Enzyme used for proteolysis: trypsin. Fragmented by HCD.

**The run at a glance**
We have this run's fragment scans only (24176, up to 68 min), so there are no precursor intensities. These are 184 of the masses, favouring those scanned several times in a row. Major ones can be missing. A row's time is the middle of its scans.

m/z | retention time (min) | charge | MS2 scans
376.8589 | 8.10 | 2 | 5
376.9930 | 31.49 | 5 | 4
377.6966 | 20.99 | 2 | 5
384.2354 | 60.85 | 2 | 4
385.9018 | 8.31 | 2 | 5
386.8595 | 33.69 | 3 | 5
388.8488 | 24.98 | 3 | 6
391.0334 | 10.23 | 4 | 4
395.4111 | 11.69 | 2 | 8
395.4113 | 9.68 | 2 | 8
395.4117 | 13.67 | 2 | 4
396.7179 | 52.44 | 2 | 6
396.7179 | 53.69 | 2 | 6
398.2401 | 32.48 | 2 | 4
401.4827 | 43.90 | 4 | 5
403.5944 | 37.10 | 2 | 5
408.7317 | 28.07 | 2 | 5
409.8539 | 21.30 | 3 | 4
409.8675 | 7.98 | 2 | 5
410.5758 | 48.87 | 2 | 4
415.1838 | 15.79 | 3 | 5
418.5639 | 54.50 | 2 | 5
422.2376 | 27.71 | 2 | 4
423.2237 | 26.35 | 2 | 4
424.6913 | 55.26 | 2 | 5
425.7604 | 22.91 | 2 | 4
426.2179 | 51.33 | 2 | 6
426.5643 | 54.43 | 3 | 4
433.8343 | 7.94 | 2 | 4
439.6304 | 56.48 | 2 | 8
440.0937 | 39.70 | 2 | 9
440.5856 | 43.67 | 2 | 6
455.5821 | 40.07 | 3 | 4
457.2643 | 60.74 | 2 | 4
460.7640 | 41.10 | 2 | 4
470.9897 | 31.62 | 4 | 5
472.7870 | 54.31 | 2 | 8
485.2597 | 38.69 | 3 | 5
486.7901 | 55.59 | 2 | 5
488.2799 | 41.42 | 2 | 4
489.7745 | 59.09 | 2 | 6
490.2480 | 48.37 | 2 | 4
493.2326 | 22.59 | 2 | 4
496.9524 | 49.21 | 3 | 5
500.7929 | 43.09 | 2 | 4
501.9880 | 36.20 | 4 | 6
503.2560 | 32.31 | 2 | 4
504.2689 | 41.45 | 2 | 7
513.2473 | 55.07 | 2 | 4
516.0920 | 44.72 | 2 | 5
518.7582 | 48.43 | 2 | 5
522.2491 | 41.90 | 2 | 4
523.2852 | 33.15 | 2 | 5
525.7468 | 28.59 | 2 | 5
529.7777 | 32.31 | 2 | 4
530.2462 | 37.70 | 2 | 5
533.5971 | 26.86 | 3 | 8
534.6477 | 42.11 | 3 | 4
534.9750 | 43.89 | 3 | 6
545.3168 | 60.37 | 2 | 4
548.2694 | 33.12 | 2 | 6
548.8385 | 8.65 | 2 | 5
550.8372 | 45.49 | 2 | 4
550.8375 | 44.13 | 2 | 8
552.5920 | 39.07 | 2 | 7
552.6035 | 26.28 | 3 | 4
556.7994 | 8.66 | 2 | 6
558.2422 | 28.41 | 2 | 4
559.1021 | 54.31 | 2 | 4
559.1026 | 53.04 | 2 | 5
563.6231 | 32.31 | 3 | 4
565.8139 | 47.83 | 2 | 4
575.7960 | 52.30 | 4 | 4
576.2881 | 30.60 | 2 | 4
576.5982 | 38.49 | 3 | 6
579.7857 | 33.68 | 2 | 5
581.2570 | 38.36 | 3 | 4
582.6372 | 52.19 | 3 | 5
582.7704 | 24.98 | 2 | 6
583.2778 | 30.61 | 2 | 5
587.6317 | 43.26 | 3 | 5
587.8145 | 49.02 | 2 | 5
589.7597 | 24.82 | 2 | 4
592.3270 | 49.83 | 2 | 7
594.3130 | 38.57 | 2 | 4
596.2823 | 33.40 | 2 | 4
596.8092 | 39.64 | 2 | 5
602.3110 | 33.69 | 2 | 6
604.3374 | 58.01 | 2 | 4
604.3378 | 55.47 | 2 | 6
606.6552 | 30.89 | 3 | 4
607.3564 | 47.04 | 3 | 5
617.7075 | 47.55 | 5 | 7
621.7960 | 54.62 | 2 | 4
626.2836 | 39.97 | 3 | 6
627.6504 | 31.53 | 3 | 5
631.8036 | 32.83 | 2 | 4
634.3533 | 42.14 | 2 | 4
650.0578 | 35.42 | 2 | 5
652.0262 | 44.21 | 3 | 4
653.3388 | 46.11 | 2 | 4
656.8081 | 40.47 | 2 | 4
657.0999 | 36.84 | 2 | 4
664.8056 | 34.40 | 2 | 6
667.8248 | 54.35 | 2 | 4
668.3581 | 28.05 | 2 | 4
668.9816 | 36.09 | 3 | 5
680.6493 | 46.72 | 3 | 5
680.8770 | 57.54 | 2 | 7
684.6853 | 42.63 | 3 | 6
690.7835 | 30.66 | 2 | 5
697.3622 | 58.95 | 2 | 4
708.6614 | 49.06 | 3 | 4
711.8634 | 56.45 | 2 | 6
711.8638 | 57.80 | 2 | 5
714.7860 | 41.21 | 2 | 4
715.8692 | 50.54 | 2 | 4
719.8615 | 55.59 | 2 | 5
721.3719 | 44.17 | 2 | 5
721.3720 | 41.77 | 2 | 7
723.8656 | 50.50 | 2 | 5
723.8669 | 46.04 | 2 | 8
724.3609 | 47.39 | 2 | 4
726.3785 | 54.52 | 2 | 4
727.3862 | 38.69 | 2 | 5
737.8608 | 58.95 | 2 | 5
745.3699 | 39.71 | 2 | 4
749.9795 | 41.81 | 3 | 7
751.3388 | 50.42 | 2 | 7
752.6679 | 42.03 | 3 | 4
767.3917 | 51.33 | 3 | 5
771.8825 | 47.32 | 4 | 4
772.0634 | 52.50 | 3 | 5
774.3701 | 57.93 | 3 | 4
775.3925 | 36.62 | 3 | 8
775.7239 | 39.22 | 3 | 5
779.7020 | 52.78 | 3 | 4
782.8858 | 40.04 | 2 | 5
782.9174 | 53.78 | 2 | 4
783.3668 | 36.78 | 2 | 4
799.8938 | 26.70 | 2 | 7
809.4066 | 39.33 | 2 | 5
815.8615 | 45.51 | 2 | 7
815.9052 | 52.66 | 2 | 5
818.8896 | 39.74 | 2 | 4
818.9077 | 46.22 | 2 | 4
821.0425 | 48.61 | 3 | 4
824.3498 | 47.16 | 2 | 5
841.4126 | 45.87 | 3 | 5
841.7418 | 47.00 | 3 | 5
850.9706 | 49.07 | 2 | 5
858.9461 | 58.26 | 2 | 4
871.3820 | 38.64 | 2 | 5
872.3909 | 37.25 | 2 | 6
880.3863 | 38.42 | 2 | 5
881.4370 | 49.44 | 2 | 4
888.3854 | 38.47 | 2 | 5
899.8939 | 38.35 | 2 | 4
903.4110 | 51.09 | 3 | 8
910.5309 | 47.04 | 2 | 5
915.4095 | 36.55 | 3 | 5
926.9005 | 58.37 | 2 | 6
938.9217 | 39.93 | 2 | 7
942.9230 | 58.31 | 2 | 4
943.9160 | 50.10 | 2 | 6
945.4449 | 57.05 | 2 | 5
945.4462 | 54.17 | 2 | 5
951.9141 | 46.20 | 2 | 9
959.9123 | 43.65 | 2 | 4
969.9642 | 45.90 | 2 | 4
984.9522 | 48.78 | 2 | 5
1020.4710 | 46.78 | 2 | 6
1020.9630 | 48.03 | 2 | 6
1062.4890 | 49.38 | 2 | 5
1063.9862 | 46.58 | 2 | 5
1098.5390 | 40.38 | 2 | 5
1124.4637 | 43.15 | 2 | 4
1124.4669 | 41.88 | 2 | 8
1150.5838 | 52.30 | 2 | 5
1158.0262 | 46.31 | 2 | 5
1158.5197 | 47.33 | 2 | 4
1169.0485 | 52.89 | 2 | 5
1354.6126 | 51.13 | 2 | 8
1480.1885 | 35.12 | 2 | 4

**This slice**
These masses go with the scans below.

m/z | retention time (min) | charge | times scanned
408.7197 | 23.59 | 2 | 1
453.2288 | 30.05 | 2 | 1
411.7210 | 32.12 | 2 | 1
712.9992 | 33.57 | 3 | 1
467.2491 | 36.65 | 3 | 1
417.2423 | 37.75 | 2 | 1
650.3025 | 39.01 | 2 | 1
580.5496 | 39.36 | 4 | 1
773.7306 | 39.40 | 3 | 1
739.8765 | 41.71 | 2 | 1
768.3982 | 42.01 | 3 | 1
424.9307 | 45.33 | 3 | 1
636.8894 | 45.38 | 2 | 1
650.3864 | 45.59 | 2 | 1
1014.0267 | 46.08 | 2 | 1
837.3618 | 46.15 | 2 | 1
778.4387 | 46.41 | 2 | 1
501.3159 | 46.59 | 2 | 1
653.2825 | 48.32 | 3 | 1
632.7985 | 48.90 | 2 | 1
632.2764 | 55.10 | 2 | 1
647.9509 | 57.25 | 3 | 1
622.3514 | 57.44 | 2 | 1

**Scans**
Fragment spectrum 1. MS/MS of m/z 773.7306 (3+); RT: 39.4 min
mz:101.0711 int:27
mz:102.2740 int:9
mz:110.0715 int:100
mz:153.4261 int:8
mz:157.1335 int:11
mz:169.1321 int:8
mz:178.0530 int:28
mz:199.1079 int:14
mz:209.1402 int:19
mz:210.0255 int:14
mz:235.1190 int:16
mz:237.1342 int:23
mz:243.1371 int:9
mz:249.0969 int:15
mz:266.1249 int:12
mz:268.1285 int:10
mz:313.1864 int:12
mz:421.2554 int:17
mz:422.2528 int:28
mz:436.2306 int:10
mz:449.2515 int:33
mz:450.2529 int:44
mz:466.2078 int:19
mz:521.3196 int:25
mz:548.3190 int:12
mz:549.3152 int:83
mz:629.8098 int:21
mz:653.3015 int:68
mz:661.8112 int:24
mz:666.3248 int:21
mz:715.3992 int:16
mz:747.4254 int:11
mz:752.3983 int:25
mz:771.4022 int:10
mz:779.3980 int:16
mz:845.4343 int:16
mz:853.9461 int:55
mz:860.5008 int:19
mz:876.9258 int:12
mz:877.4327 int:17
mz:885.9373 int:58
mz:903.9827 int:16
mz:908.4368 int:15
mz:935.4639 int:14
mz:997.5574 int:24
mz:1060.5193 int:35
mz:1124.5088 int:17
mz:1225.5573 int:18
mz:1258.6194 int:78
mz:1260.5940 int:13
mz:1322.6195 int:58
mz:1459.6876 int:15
Marked peaks:
466.2078: y4+
666.3248: y6+ +SI
779.3980: y7+ +L
908.4368: y8+ +E
1124.5088: y10+ +SE
1225.5573: y11+ +T
1322.6195: y12+ +P
661.8112: y12++
1459.6876: y13+ +H
885.9373: y16++ +PTL
935.4639: y17++ +V
313.1864: b3+ +LAQ
450.2529: b4+ +H
549.3152: b5+ +V
747.4254: b7+ +PT
860.5008: b8+ +L
997.5574: b9+ +H
1060.5193: y10-CH4SO+
1258.6194: y12-CH4SO+
653.3015: y12-NH3++
876.9258: y16-H2O++
877.4327: y16-NH3++
157.1335: a2+
422.2528: a4+
521.3196: a5+
752.3983: precursor-CH4SO+++
199.1079: int(PT)
209.1402: int(HV-CO)
235.1190: int(HP)
237.1342: int(HV)
266.1249: int(QH)
436.2306: int(AQHV)
449.2515: int(PTLH)
101.0711: imm(Q)
110.0715: imm(H)
Peptide call: LAQHVPTLHPTSEELSIGSM[Oxidation]R
Conf.: 0.99
Could also be: none

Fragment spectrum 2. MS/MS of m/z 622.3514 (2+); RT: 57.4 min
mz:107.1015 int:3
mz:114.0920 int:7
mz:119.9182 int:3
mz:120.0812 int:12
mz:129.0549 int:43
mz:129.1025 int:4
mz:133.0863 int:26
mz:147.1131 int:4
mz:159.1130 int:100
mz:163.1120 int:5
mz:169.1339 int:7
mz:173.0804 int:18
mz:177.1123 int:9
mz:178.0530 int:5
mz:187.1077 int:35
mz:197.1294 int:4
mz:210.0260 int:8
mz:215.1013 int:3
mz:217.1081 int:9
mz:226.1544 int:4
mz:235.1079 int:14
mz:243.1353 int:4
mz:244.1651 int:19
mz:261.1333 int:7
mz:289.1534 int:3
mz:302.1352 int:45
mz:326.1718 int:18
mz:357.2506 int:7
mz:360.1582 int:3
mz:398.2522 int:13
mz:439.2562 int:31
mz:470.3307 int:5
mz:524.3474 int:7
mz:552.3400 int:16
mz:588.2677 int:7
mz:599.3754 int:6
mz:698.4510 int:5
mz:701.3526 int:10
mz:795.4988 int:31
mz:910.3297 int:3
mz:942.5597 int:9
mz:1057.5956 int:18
Marked peaks:
147.1131: y1+ +K
244.1651: y2+ +P
357.2506: y3+ +L
470.3307: y4+ +L
599.3754: y5+ +E
698.4510: y6+ +V
795.4988: y7+ +P
398.2522: y7++
942.5597: y8+ +F
1057.5956: y9+ +D
187.1077: b2+ +SV
302.1352: b3+ +D
129.1025: y1-H2O+
226.1544: y2-H2O+
159.1130: a2+
169.1339: int(PV-CO)
197.1294: int(PV)
215.1013: int(VD)
243.1353: int(EL)
326.1718: int(PVE)
360.1582: int(DFP)
439.2562: int(PVEL)
552.3400: int(PVELL)
120.0812: imm(F)
Peptide call: SVDFPVELLPK
Conf.: 0.99
Could also be: none

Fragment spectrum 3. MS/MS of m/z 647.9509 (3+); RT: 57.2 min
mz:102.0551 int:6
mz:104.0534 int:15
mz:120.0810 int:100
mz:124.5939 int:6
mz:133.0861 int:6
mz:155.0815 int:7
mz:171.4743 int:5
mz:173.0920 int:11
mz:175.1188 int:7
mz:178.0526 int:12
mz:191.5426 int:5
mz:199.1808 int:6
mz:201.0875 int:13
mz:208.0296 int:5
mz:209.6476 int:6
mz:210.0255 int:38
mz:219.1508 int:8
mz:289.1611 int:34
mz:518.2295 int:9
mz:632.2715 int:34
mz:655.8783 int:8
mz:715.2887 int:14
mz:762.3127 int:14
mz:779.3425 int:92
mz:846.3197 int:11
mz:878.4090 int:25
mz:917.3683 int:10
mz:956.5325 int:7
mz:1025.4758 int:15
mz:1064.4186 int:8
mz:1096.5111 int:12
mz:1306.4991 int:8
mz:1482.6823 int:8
Marked peaks:
175.1188: y1+ +R
289.1611: y2+ +N
518.2295: y4+ +ND
632.2715: y5+ +N
779.3425: y6+ +F
878.4090: y7+ +V
1025.4758: y8+ +F
1096.5111: y9+ +A
201.0875: b2+ +AE
715.2887: b7+
846.3197: b8+ +M
917.3683: b9+ +A
1064.4186: b10+ +F
762.3127: y6-NH3+
173.0920: a2+
102.0551: imm(E)
104.0534: imm(M)
120.0810: imm(F)
Peptide call: AEDQGDVMAFVFNNDNR
Conf.: 0.99
Could also be: none

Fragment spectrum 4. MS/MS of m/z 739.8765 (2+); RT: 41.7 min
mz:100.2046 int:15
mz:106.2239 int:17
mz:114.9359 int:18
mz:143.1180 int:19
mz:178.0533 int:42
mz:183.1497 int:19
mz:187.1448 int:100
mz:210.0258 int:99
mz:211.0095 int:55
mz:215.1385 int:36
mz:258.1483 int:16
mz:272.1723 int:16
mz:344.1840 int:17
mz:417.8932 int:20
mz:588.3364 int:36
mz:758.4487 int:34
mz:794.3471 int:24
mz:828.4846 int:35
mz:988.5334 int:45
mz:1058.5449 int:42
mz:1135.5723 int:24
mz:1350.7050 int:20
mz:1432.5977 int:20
Marked peaks:
588.3364: y5+
758.4487: y7+ +GI
988.5334: y9+ +TE
1135.5723: y10+ +M[Oxidation]
215.1385: b2+ +TL
344.1840: b3+ +E
258.1483: y2-NH3+
187.1448: a2+
Peptide call: TLEM[Oxidation]TEGIAELQK
Conf.: 0.90
Could also be: none

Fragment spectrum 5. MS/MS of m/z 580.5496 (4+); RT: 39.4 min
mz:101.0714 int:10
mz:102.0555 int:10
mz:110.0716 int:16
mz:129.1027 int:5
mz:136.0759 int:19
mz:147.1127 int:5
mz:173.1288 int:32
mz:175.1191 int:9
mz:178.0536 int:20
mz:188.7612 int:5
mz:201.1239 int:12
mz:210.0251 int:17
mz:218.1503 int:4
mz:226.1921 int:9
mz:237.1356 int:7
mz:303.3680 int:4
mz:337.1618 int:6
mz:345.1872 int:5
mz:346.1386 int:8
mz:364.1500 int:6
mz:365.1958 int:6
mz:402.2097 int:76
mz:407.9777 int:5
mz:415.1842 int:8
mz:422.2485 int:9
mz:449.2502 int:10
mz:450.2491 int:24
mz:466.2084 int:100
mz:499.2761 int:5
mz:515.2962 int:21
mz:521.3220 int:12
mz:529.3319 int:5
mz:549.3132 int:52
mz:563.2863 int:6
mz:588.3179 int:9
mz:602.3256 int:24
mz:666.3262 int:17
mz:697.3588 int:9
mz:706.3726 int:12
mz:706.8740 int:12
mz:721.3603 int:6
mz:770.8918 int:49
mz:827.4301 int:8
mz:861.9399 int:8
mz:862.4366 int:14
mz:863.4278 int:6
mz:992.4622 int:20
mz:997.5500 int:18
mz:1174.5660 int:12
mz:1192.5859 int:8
Same neutral mass as scan 1, at another charge and at about the same time. The peaks in common include that scan's b4+, b5+, b9+, y4+ and y6+.
Marked peaks:
175.1191: y1+ +R
466.2084: y4+ +GSM[Oxidation]
666.3262: y6+ +SI
450.2491: b4+
549.3132: b5+ +V
997.5500: b9+
499.2761: b9++
706.3726: b13++
770.8918: b14++ +E
827.4301: b15++ +L
345.1872: y3-CH4SO+
402.2097: y4-CH4SO+
515.2962: y5-CH4SO+
602.3256: y6-CH4SO+
697.3588: b13-H2O++
861.9399: b16-H2O++
862.4366: b16-NH3++
422.2485: a4+
521.3220: a5+
173.1288: int(LS-CO)
201.1239: int(LS)
237.1356: int(HV)
337.1618: int(AQH)
365.1958: int(QHV)
415.1842: int(PTSE)
449.2502: int(PTLH)
101.0714: imm(Q)
102.0555: imm(E)
110.0716: imm(H)
706.8740: b13++ isotope
Peptide call: LAQHVPTLHPTSEELSIGSM[Oxidation]R
Conf.: 0.90
Could also be: none

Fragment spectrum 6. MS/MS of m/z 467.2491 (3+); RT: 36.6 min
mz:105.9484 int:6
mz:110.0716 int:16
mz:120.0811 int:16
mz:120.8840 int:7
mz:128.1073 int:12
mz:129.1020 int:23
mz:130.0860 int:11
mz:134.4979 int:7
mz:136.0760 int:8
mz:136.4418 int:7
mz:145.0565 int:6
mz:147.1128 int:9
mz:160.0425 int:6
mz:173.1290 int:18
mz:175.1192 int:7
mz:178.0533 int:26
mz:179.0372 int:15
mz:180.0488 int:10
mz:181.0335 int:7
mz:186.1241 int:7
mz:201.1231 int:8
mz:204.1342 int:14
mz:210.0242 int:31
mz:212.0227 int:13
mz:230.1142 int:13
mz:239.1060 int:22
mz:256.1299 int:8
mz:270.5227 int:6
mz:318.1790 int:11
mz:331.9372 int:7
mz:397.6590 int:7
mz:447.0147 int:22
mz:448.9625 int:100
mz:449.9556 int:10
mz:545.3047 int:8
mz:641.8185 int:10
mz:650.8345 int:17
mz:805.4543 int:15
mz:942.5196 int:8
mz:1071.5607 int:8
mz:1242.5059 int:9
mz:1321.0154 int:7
Marked peaks:
147.1128: y1+ +K
204.1342: y2+ +G
318.1790: y3+ +N
545.3047: y5+ +NL
805.4543: y7+ +FI
942.5196: y8+ +H
1071.5607: y9+ +E
650.8345: y11++ +TQ
201.1231: b2+ +VT
129.1020: y1-H2O+
130.0860: y1-NH3+
186.1241: y2-H2O+
173.1290: a2+
110.0716: imm(H)
120.0811: imm(F)
Peptide call: VTQEHFINLNGK
Conf.: 0.99
Could also be: none

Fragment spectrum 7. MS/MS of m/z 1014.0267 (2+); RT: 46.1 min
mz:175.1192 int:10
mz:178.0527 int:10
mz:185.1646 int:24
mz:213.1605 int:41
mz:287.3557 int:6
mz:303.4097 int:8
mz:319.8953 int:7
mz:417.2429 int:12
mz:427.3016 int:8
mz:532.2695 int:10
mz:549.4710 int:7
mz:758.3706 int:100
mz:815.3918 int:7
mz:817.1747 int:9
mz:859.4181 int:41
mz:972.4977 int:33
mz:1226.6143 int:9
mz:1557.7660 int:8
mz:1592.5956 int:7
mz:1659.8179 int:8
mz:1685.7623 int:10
Marked peaks:
175.1192: y1+ +R
417.2429: y3+ +IE
532.2695: y4+ +D
758.3706: y6+ +PE
859.4181: y7+ +T
972.4977: y8+ +L
213.1605: b2+ +IV
1226.6143: y10-NH3+
185.1646: a2+
Peptide call: IVITNDQN[Deamidated]RLTPEDIER
Conf.: 0.50
Could also be: IVITN[Deamidated]DQNRLTPEDIER (0.15); IVITNDQ[Deamidated]NRLTPEDIER (0.15); IVITNDQNRLTPEDIER via the M+1 peak (0.10)
Deamidation and a 13C precursor both add about 1 Da.

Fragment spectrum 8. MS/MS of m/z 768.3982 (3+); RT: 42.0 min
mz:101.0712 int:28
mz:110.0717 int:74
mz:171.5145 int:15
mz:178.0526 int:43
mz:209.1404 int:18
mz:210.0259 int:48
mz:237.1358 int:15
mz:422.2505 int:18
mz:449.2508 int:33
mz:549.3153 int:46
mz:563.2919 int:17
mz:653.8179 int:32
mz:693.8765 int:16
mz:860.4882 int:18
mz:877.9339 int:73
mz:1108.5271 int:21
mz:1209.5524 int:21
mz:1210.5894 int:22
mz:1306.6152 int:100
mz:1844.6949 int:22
Relative to scan 1, this peptide measures about 16.00 Da lighter. Recurring here: scan 1's b5+ and b8+. Shifted by that mass, divided by the ion's charge: that scan's y10+ to 1108.5271, y11+ to 1209.5524, y12+ to 1306.6152, y12++ to 653.8179, y16++ to 877.9339.
Marked peaks:
563.2919: y5+
1108.5271: y10+
1209.5524: y11+ +T
1306.6152: y12+ +P
653.8179: y12++
877.9339: y16++
549.3153: b5+
860.4882: b8+ +PTL
449.2508: int(PTLH)
101.0712: imm(Q)
110.0717: imm(H)
Peptide call: LAQHVPTLHPTSEELSIGSMR
Conf.: 0.90
Could also be: none

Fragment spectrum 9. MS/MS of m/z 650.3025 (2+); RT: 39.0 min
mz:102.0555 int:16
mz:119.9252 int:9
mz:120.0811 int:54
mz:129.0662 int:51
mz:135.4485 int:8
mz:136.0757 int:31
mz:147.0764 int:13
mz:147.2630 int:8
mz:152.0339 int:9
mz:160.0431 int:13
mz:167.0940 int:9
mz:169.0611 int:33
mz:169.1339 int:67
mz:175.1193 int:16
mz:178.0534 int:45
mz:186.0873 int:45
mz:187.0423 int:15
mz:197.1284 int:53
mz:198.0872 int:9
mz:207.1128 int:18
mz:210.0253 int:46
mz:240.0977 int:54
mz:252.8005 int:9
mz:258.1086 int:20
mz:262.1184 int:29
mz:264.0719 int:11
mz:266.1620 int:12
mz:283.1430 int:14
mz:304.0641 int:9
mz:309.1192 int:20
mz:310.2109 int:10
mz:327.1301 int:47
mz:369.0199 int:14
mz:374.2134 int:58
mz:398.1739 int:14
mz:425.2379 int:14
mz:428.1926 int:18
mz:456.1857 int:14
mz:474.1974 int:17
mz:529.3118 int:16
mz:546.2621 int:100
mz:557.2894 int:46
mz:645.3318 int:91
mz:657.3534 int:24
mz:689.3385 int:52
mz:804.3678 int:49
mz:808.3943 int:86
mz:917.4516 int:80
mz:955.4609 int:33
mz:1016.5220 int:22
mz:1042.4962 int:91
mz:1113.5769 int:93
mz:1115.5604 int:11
Marked peaks:
175.1193: y1+ +R
374.2134: y4+ +AAG
546.2621: y6+ +GD
645.3318: y7+ +V
808.3943: y8+ +Y
955.4609: y9+ +F
1042.4962: y10+ +S
258.1086: b2+ +EQ
240.0977: b2-H2O+
327.1301: b3-H2O+
474.1974: b4-H2O+
102.0555: a1+
129.0662: int(AG)
398.1739: int(SFY)
120.0811: imm(F)
136.0757: imm(Y)
Peptide call: EQSFYVGDAAGR
Conf.: 0.99
Could also be: none
Likely interfering peptide: GQPVLDC[Carbamidomethyl]GSPIR (2+), giving b2+ 186.0873, y5+ 529.3118, y6+ 689.3385, y7+ 804.3678, y8+ 917.4516, y9+ 1016.5220, y10+ 1113.5769

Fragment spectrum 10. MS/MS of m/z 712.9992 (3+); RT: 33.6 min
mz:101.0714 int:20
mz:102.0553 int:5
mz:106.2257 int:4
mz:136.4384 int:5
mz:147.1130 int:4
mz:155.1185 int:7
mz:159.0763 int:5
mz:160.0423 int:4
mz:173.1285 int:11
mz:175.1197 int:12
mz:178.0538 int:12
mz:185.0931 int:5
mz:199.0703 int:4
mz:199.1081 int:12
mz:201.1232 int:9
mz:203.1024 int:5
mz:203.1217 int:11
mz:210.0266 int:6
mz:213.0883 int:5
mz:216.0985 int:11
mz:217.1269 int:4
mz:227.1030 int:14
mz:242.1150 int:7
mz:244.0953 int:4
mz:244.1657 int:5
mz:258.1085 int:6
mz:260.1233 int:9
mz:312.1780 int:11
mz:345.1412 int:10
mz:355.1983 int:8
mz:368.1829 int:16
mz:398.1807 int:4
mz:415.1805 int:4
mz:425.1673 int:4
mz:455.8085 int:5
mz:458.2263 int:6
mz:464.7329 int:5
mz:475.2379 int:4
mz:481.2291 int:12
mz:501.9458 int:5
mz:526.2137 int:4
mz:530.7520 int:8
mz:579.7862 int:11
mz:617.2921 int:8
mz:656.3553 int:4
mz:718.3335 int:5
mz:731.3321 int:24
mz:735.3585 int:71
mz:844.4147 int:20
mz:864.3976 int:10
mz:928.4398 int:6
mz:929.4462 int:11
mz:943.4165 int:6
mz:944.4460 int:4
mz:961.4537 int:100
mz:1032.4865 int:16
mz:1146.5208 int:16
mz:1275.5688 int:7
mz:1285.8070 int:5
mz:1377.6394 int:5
Marked peaks:
175.1197: y1+ +R
312.1780: y2+ +H
475.2379: y3+ +Y
735.3585: y5+ +PY
368.1829: y5++
864.3976: y6+ +E
961.4537: y7+ +P
481.2291: y7++
1032.4865: y8+ +A
1146.5208: y9+ +N
1275.5688: y10+ +E
201.1232: b2+ +IS
458.2263: b4+ +QE
718.3335: y5-NH3+
844.4147: b8-H2O+
173.1285: a2+
185.0931: int(TT-H2O)
199.1081: int(PE-CO)
203.1024: int(TT)
216.0985: int(SQ)
227.1030: int(PE)
258.1085: int(QE)
345.1412: int(SQE)
101.0714: imm(Q)
102.0553: imm(E)
Peptide call: ISQETTTTENAPEPYYHR
Conf.: 0.99
Could also be: none

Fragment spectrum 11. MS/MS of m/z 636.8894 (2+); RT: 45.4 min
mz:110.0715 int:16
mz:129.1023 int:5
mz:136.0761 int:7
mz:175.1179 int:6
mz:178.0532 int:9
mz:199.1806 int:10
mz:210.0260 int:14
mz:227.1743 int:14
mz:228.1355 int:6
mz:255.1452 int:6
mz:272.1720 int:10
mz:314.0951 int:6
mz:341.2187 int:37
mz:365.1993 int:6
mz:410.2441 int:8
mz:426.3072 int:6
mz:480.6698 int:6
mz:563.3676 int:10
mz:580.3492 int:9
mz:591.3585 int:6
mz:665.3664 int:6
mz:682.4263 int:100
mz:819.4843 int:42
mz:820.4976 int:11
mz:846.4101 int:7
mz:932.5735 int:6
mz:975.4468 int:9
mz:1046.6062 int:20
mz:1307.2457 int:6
Marked peaks:
175.1179: y1+ +R
272.1720: y2+ +P
682.4263: y6+
819.4843: y7+ +H
410.2441: y7++
932.5735: y8+ +I
1046.6062: y9+ +N
580.3492: y10++ +L
227.1743: b2+ +LL
341.2187: b3+ +N
591.3585: b5+ +IH
255.1452: y2-NH3+
199.1806: a2+
563.3676: a5+
228.1355: int(LN)
110.0715: imm(H)
Peptide call: LLNIHPSLLPR
Conf.: 0.90
Could also be: none

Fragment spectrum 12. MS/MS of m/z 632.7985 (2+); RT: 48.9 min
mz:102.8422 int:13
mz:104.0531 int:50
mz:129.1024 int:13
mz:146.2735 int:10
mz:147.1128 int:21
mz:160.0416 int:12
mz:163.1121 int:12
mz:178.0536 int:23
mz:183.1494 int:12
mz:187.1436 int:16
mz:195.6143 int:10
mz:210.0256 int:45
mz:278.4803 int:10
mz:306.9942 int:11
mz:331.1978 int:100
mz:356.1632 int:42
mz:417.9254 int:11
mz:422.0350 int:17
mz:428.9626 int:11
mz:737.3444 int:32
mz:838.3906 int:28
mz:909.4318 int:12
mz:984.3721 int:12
Marked peaks:
147.1128: y1+ +K
331.1978: y3+ +PS
737.3444: y7+
838.3906: y8+ +T
909.4318: y9+ +A
356.1632: b3+ +[Gln->pyro-Glu]-QLM
129.1024: y1-H2O+
104.0531: imm(M)
Peptide call: [Gln->pyro-Glu]-QLMATGDAYPSK
Conf.: 0.90
Could also be: none

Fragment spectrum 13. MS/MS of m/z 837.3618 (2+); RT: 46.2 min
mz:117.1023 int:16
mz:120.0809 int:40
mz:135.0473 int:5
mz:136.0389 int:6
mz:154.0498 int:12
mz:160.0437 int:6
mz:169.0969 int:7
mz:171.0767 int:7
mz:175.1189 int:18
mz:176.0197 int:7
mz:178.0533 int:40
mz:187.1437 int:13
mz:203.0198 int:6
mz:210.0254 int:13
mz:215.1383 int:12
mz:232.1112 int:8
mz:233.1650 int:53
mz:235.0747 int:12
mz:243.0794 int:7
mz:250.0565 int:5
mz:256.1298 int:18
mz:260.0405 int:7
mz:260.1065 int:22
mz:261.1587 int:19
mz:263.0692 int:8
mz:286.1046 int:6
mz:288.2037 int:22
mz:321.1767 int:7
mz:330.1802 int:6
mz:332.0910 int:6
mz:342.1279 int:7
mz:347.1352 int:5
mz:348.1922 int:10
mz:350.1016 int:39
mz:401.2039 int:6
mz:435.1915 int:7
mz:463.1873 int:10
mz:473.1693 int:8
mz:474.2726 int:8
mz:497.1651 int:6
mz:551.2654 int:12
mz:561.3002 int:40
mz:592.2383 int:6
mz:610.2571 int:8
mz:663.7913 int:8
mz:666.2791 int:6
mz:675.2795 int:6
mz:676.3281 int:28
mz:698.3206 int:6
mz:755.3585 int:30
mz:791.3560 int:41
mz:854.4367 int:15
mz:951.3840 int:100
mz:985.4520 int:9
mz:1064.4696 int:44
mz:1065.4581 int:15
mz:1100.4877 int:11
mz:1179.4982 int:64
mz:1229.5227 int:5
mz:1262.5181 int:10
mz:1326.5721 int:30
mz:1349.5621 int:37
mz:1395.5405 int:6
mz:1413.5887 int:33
Marked peaks:
175.1189: y1+ +R
288.2037: y2+ +I
474.2726: y4+ +GE
561.3002: y5+ +S
676.3281: y6+ +D
791.3560: y7+ +D
951.3840: y8+ +C[Carbamidomethyl]
1064.4696: y9+ +L
1179.4982: y10+ +D
261.1587: b2+ +LF
348.1922: b3+ +S
610.2571: b5+ +M[Oxidation]D
1349.5621: y12-CH4SO+
330.1802: b3-H2O+
233.1650: a2+
235.0747: int(SM[Oxidation])
263.0692: int(M[Oxidation]D)
332.0910: int(SM[Oxidation]D-H2O)
350.1016: int(SM[Oxidation]D)
463.1873: int(SM[Oxidation]DL)
120.0809: imm(F)
Peptide call: LFSM[Oxidation]DLC[Carbamidomethyl]DDSGEIR
Conf.: 0.99
Could also be: none

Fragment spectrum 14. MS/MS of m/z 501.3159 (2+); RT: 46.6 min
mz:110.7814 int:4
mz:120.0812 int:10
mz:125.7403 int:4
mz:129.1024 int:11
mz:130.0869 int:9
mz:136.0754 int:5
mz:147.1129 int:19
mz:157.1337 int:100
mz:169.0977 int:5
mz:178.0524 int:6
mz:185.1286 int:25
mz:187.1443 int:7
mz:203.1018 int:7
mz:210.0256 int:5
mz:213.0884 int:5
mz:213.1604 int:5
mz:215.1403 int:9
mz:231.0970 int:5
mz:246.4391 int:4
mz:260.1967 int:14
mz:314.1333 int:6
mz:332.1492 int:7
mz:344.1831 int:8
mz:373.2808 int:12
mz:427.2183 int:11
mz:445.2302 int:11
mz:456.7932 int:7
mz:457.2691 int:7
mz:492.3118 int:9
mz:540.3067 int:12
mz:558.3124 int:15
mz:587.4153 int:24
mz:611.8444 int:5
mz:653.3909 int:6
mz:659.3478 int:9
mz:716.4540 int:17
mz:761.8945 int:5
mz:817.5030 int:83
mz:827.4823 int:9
Marked peaks:
147.1129: y1+ +K
260.1967: y2+ +I
373.2808: y3+ +L
587.4153: y5+ +TL
716.4540: y6+ +E
817.5030: y7+ +T
185.1286: b2+ +AL
129.1024: y1-H2O+
130.0869: y1-NH3+
456.7932: y8-H2O++
157.1337: a2+
492.3118: precursor-H2O++
187.1443: int(LT-CO)
203.1018: int(TE-CO)
213.0884: int(TE-H2O)
215.1403: int(LT)
231.0970: int(TE)
344.1831: int(LTE)
445.2302: int(LTET)
457.2691: int(ETLL)
Peptide call: ALTETLLIK
Conf.: 0.99
Could also be: none

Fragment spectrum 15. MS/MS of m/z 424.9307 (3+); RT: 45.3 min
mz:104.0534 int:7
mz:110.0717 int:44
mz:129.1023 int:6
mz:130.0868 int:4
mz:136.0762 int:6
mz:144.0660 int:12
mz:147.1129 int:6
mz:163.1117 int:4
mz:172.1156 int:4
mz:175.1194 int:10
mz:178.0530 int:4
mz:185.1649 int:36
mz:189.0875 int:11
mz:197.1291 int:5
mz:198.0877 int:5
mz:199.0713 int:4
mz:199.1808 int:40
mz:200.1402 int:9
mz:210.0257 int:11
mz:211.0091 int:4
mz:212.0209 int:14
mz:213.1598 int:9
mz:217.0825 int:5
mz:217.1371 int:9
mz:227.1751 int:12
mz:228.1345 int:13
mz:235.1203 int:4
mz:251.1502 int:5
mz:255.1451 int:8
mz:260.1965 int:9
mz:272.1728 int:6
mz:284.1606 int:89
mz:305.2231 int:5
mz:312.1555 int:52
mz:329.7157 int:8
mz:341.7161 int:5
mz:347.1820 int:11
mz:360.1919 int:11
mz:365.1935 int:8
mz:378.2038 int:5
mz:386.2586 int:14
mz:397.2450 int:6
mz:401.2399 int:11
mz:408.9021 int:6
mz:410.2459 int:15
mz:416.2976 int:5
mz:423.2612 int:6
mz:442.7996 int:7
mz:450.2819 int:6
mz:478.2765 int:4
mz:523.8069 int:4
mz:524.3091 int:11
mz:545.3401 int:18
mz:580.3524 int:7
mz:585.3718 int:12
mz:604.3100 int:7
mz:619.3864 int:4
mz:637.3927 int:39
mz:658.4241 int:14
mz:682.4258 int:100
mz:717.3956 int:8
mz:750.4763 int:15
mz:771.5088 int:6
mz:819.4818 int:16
Same neutral mass as scan 11, at another charge and at about the same time. Recurring here: scan 11's b2+, y1+, y2+, y6+, y7+, y7++ and y10++.
Marked peaks:
175.1194: y1+ +R
272.1728: y2+ +P
585.3718: y5+ +SLL
682.4258: y6+ +P
341.7161: y6++
819.4818: y7+ +H
410.2459: y7++
523.8069: y9++ +NI
580.3524: y10++ +L
227.1751: b2+ +LL
255.1451: y2-NH3+
401.2399: y7-H2O++
199.1808: a2+
365.1935: int(NIH)
478.2765: int(LNIH)
110.0717: imm(H)
Peptide call: LLNIHPSLLPR
Conf.: 0.99
Could also be: none

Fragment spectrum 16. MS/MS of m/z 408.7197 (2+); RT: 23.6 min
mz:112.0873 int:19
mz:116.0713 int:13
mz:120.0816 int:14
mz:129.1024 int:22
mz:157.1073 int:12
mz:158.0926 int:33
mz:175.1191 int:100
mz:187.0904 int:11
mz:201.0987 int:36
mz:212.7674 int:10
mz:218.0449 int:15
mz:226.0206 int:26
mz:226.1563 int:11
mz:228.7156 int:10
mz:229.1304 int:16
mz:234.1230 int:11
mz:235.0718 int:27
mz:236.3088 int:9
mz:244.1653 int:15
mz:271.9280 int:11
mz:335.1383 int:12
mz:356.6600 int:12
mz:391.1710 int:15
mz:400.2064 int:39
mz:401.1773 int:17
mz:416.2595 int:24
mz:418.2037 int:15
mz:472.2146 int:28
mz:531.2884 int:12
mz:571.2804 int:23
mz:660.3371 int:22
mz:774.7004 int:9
Marked peaks:
175.1191: y1+ +R
416.2595: y4+ +AVA
531.2884: y5+ +D
660.3371: y6+ +E
401.1773: b3+ +RED
472.2146: b4+ +A
571.2804: b5+ +V
157.1073: y1-H2O+
158.0926: y1-NH3+
229.1304: y2-NH3+
400.2064: precursor-NH3++
112.0873: imm(R-NH3)
Peptide call: REDAVAR
Conf.: 0.99
Could also be: none

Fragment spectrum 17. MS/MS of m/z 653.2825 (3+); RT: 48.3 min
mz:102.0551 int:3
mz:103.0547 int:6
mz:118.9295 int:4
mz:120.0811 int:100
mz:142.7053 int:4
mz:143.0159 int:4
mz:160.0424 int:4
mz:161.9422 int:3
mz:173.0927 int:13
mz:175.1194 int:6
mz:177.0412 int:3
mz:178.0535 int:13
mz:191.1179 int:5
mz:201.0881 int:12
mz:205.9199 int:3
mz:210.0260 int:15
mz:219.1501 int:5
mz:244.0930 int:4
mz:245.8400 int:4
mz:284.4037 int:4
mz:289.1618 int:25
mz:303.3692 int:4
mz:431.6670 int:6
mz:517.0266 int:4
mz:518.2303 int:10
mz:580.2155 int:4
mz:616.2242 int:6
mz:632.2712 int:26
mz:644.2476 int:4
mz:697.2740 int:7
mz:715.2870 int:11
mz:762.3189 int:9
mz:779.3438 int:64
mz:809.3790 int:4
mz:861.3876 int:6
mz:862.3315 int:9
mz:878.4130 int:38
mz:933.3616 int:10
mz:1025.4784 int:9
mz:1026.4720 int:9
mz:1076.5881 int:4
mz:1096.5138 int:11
Against scan 3, this peptide measures about 15.99 Da heavier. Recurring here: that scan's y1+, y2+, y4+, y5+, y6+, y7+, y8+ and y9+. Shifted by that mass: that scan's b8+ to 862.3315, b9+ to 933.3616.
Marked peaks:
175.1194: y1+ +R
289.1618: y2+ +N
518.2303: y4+ +ND
632.2712: y5+ +N
779.3438: y6+ +F
878.4130: y7+ +V
1025.4784: y8+ +F
1096.5138: y9+ +A
201.0881: b2+ +AE
616.2242: b6+
715.2870: b7+ +V
862.3315: b8+ +M[Oxidation]
933.3616: b9+ +A
762.3189: y6-NH3+
861.3876: y7-NH3+
697.2740: b7-H2O+
173.0927: a2+
244.0930: int(DQ)
102.0551: imm(E)
120.0811: imm(F)
Peptide call: AEDQGDVM[Oxidation]AFVFNNDNR
Conf.: 0.99
Could also be: none

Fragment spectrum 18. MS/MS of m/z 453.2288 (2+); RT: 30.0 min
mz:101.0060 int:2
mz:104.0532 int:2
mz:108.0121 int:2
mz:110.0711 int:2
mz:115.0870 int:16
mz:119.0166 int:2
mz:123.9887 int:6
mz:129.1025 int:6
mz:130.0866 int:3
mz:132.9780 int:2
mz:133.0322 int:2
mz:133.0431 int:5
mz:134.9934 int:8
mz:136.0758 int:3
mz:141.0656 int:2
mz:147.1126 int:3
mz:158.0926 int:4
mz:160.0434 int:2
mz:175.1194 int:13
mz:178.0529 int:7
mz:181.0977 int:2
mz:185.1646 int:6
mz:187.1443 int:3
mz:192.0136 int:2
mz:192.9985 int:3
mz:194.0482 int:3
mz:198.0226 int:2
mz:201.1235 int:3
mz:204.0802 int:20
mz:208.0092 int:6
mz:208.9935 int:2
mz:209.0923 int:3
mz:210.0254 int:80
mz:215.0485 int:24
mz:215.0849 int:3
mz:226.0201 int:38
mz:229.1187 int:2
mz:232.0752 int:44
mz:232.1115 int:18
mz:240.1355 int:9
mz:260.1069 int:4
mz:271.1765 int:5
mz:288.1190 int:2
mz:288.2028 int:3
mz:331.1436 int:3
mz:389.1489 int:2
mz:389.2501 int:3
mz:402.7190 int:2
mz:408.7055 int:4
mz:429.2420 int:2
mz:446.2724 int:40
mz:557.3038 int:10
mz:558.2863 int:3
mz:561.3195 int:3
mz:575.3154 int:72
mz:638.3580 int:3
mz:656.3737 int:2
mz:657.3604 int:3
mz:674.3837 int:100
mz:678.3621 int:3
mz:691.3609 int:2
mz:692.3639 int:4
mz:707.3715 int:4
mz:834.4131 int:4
Marked peaks:
175.1194: y1+ +R
288.2028: y2+ +L
389.2501: y3+ +T
446.2724: y4+ +G
575.3154: y5+ +E
674.3837: y6+ +V
834.4131: y7+ +C[Carbamidomethyl]
232.0752: b2+ +AC[Carbamidomethyl]
331.1436: b3+ +V
158.0926: y1-NH3+
271.1765: y2-NH3+
429.2420: y4-NH3+
557.3038: y5-H2O+
558.2863: y5-NH3+
656.3737: y6-H2O+
657.3604: y6-NH3+
408.7055: y7-H2O++
204.0802: a2+
201.1235: int(VE-CO)
229.1187: int(VE)
232.1115: int(C[Carbamidomethyl]V-CO)
260.1069: int(C[Carbamidomethyl]V)
288.1190: int(EGT)
389.1489: int(C[Carbamidomethyl]VE)
133.0431: imm(C(cam))
Peptide call: AC[Carbamidomethyl]VEGTLR
Conf.: 0.99
Could also be: none

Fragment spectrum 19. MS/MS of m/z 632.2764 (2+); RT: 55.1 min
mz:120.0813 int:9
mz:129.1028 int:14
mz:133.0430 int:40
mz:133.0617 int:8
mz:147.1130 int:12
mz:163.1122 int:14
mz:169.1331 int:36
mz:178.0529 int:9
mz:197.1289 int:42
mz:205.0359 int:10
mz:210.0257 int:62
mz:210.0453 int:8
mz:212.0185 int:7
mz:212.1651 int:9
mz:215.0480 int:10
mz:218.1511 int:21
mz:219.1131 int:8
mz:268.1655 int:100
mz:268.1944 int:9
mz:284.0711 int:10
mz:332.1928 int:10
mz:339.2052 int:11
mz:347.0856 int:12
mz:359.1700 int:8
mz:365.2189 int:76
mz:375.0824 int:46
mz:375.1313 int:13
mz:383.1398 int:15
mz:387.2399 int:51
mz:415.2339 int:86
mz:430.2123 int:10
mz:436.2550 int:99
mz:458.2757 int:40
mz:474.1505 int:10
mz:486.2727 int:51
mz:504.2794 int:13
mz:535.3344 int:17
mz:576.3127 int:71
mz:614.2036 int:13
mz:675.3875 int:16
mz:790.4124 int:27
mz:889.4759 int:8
Marked peaks:
147.1130: y1+ +K
218.1511: y2+ +A
332.1928: y4+ +GG
576.3127: y6+ +PF
675.3875: y7+ +V
790.4124: y8+ +D
889.4759: y9+ +V
215.0480: b2+ +C[Pyro-carbamidomethyl]A
375.0824: b3+ +C[Carbamidomethyl]
474.1505: b4+ +V
129.1028: y1-H2O+
347.0856: a3+
359.1700: int(PFGG)
375.1313: int(C[Carbamidomethyl]VD)
430.2123: int(PFGGA)
120.0813: imm(F)
133.0430: imm(C(cam))
Peptide call: C[Pyro-carbamidomethyl]AC[Carbamidomethyl]VDVPFGGAK
Conf.: 0.75
Could also be: none

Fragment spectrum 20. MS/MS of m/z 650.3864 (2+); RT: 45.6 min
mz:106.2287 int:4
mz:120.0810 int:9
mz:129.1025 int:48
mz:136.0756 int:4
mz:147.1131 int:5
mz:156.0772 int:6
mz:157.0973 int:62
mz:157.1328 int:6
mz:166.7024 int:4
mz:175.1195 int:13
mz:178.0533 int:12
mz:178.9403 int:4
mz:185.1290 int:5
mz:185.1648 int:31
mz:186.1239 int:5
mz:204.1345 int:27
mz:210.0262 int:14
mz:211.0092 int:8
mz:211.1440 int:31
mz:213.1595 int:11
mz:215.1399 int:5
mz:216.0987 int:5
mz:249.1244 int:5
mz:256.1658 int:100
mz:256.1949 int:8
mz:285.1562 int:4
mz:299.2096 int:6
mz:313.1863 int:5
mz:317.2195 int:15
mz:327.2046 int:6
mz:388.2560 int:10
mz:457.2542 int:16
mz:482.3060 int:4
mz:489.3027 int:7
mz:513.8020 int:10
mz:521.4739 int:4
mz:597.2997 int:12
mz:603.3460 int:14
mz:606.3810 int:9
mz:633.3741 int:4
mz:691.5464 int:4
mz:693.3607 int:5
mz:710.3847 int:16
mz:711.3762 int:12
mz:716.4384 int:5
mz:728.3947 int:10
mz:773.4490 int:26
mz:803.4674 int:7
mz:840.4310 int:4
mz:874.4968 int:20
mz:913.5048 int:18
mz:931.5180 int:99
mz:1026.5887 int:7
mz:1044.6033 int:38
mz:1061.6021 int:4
Marked peaks:
147.1131: y1+ +K
204.1345: y2+ +G
317.2195: y3+ +I
388.2560: y4+ +A
489.3027: y5+ +T
603.3460: y6+ +N
716.4384: y7+ +L
773.4490: y8+ +G
874.4968: y9+ +T
931.5180: y10+ +G
1044.6033: y11+ +I
157.0973: b2+ +GV
256.1658: b3+ +V
186.1239: y2-H2O+
299.2096: y3-H2O+
913.5048: y10-H2O+
457.2542: y10-H2O++
1026.5887: y11-H2O+
513.8020: y11-H2O++
129.1025: a2+
157.1328: int(AI-CO)
185.1290: int(AI)
185.1648: int(VI-CO)
213.1595: int(VI)
216.0987: int(NT)
285.1562: int(GLN)
Peptide call: GVVIGTGLNTAIGK
Conf.: 0.99
Could also be: none

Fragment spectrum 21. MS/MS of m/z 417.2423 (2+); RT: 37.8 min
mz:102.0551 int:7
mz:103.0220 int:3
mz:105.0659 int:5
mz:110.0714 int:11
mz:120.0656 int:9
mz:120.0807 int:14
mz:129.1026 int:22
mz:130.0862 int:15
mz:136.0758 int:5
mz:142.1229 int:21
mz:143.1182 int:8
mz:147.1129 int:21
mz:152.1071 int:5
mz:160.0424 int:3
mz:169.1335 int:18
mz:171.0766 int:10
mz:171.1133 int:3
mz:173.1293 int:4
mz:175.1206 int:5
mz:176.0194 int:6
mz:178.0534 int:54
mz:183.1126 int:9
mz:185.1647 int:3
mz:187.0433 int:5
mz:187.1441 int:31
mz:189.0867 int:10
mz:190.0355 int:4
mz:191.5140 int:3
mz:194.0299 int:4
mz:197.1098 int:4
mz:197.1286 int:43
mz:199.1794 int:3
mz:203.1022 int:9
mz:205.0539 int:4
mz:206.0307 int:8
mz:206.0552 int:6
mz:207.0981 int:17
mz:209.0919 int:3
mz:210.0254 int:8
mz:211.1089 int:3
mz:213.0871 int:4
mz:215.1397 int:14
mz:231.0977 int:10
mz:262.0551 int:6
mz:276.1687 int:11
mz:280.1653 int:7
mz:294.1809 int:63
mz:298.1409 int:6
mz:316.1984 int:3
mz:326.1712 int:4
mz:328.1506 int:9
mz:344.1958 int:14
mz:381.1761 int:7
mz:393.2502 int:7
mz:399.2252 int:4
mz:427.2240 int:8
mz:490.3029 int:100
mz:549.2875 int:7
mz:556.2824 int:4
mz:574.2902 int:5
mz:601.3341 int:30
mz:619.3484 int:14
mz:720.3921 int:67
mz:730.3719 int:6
Marked peaks:
147.1129: y1+ +K
294.1809: y2+ +F
393.2502: y3+ +V
490.3029: y4+ +P
619.3484: y5+ +E
720.3921: y6+ +T
215.1397: b2+ +IT
129.1026: y1-H2O+
130.0862: y1-NH3+
276.1687: y2-H2O+
601.3341: y5-H2O+
197.1286: b2-H2O+
326.1712: b3-H2O+
187.1441: a2+
203.1022: int(TE-CO)
213.0871: int(TE-H2O)
231.0977: int(TE)
328.1506: int(TEP)
344.1958: int(PVF)
102.0551: imm(E)
120.0807: imm(F)
Peptide call: ITEPVFK
Conf.: 0.99
Could also be: none

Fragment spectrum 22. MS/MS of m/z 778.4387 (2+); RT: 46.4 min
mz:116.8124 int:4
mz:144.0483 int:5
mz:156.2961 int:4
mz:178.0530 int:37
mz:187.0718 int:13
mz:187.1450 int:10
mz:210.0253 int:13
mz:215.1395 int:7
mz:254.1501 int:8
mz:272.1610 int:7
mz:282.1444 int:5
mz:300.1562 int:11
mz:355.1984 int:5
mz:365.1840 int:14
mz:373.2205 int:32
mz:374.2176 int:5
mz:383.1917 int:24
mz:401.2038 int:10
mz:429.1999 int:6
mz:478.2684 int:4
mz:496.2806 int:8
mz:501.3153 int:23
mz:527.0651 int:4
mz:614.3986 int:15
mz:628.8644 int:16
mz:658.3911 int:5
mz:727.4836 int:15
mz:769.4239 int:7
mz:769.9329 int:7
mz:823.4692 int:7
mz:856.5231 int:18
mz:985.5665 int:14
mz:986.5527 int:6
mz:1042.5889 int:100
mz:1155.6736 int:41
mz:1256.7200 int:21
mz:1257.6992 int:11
Marked peaks:
373.2205: y3+ +PTR
501.3153: y4+ +K
614.3986: y5+ +I
727.4836: y6+ +L
856.5231: y7+ +E
985.5665: y8+ +E
1042.5889: y9+ +G
1155.6736: y10+ +L
1256.7200: y11+ +T
628.8644: y11++
187.0718: b2+ +EG
300.1562: b3+ +L
401.2038: b4+ +T
282.1444: b3-H2O+
383.1917: b4-H2O+
496.2806: b5-H2O+
272.1610: a3+
187.1450: int(LT-CO)
215.1395: int(LT)
429.1999: int(LGEE)
Peptide call: EGLTLGEELIKPTR
Conf.: 0.99
Could also be: none

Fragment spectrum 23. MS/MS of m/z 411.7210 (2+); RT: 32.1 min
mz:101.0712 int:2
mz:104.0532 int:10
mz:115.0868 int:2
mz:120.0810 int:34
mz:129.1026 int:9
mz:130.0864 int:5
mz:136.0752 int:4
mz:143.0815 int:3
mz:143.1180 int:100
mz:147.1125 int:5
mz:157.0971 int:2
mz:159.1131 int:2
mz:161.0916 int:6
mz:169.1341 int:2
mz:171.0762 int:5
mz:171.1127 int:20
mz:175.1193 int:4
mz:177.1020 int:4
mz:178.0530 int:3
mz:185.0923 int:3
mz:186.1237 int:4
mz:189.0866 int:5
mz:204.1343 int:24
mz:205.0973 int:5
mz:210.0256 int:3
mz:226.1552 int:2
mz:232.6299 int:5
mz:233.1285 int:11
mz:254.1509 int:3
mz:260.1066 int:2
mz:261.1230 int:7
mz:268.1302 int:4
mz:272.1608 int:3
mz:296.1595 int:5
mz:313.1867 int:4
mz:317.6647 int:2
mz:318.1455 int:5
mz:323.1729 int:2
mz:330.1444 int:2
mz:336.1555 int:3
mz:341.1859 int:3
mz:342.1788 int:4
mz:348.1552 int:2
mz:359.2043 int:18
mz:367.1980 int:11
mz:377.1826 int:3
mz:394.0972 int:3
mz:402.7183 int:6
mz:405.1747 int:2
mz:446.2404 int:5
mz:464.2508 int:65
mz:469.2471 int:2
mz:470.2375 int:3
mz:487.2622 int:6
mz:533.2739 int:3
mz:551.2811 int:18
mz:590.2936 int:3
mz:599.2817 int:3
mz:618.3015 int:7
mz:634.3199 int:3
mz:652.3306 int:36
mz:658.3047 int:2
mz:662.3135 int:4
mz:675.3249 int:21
Marked peaks:
147.1125: y1+ +K
204.1343: y2+ +G
367.1980: y3+ +Y
464.2508: y4+ +P
232.6299: y4++
551.2811: y5+ +S
652.3306: y6+ +T
171.1127: b2+ +GL
272.1608: b3+ +T
129.1026: y1-H2O+
130.0864: y1-NH3+
186.1237: y2-H2O+
446.2404: y4-H2O+
533.2739: y5-H2O+
634.3199: y6-H2O+
317.6647: y6-H2O++
254.1509: b3-H2O+
341.1859: b4-H2O+
143.1180: a2+
402.7183: precursor-H2O++
157.0971: int(SP-CO)
161.0916: int(TS-CO)
171.0762: int(TS-H2O)
185.0923: int(SP)
189.0866: int(TS)
233.1285: int(PY-CO)
261.1230: int(PY)
318.1455: int(PYG)
330.1444: int(SPY-H2O)
348.1552: int(SPY)
405.1747: int(SPYG)
136.0752: imm(Y)
Peptide call: GLTSPYGK
Conf.: 0.99
Could also be: none

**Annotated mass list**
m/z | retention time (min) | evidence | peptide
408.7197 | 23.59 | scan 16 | REDAVAR
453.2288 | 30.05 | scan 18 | AC[Carbamidomethyl]VEGTLR
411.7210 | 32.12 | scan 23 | GLTSPYGK
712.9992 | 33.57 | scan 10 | ISQETTTTENAPEPYYHR
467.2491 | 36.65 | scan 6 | VTQEHFINLNGK
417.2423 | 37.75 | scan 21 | ITEPVFK
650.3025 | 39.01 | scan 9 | EQSFYVGDAAGR
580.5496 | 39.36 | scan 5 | LAQHVPTLHPTSEELSIGSM[Oxidation]R
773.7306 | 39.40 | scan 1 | LAQHVPTLHPTSEELSIGSM[Oxidation]R
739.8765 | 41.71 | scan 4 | TLEM[Oxidation]TEGIAELQK
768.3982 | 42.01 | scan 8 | LAQHVPTLHPTSEELSIGSMR
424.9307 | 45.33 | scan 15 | LLNIHPSLLPR
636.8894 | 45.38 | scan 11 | LLNIHPSLLPR
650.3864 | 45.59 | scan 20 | GVVIGTGLNTAIGK
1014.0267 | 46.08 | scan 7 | IVITNDQN[Deamidated]RLTPEDIER (uncertain)
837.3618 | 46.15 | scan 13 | LFSM[Oxidation]DLC[Carbamidomethyl]DDSGEIR
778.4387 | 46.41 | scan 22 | EGLTLGEELIKPTR
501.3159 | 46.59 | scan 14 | ALTETLLIK
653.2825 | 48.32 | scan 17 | AEDQGDVM[Oxidation]AFVFNNDNR
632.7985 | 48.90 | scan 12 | [Gln->pyro-Glu]-QLMATGDAYPSK
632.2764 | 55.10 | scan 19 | C[Pyro-carbamidomethyl]AC[Carbamidomethyl]VDVPFGGAK (uncertain)
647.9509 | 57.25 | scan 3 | AEDQGDVMAFVFNNDNR
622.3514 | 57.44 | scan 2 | SVDFPVELLPK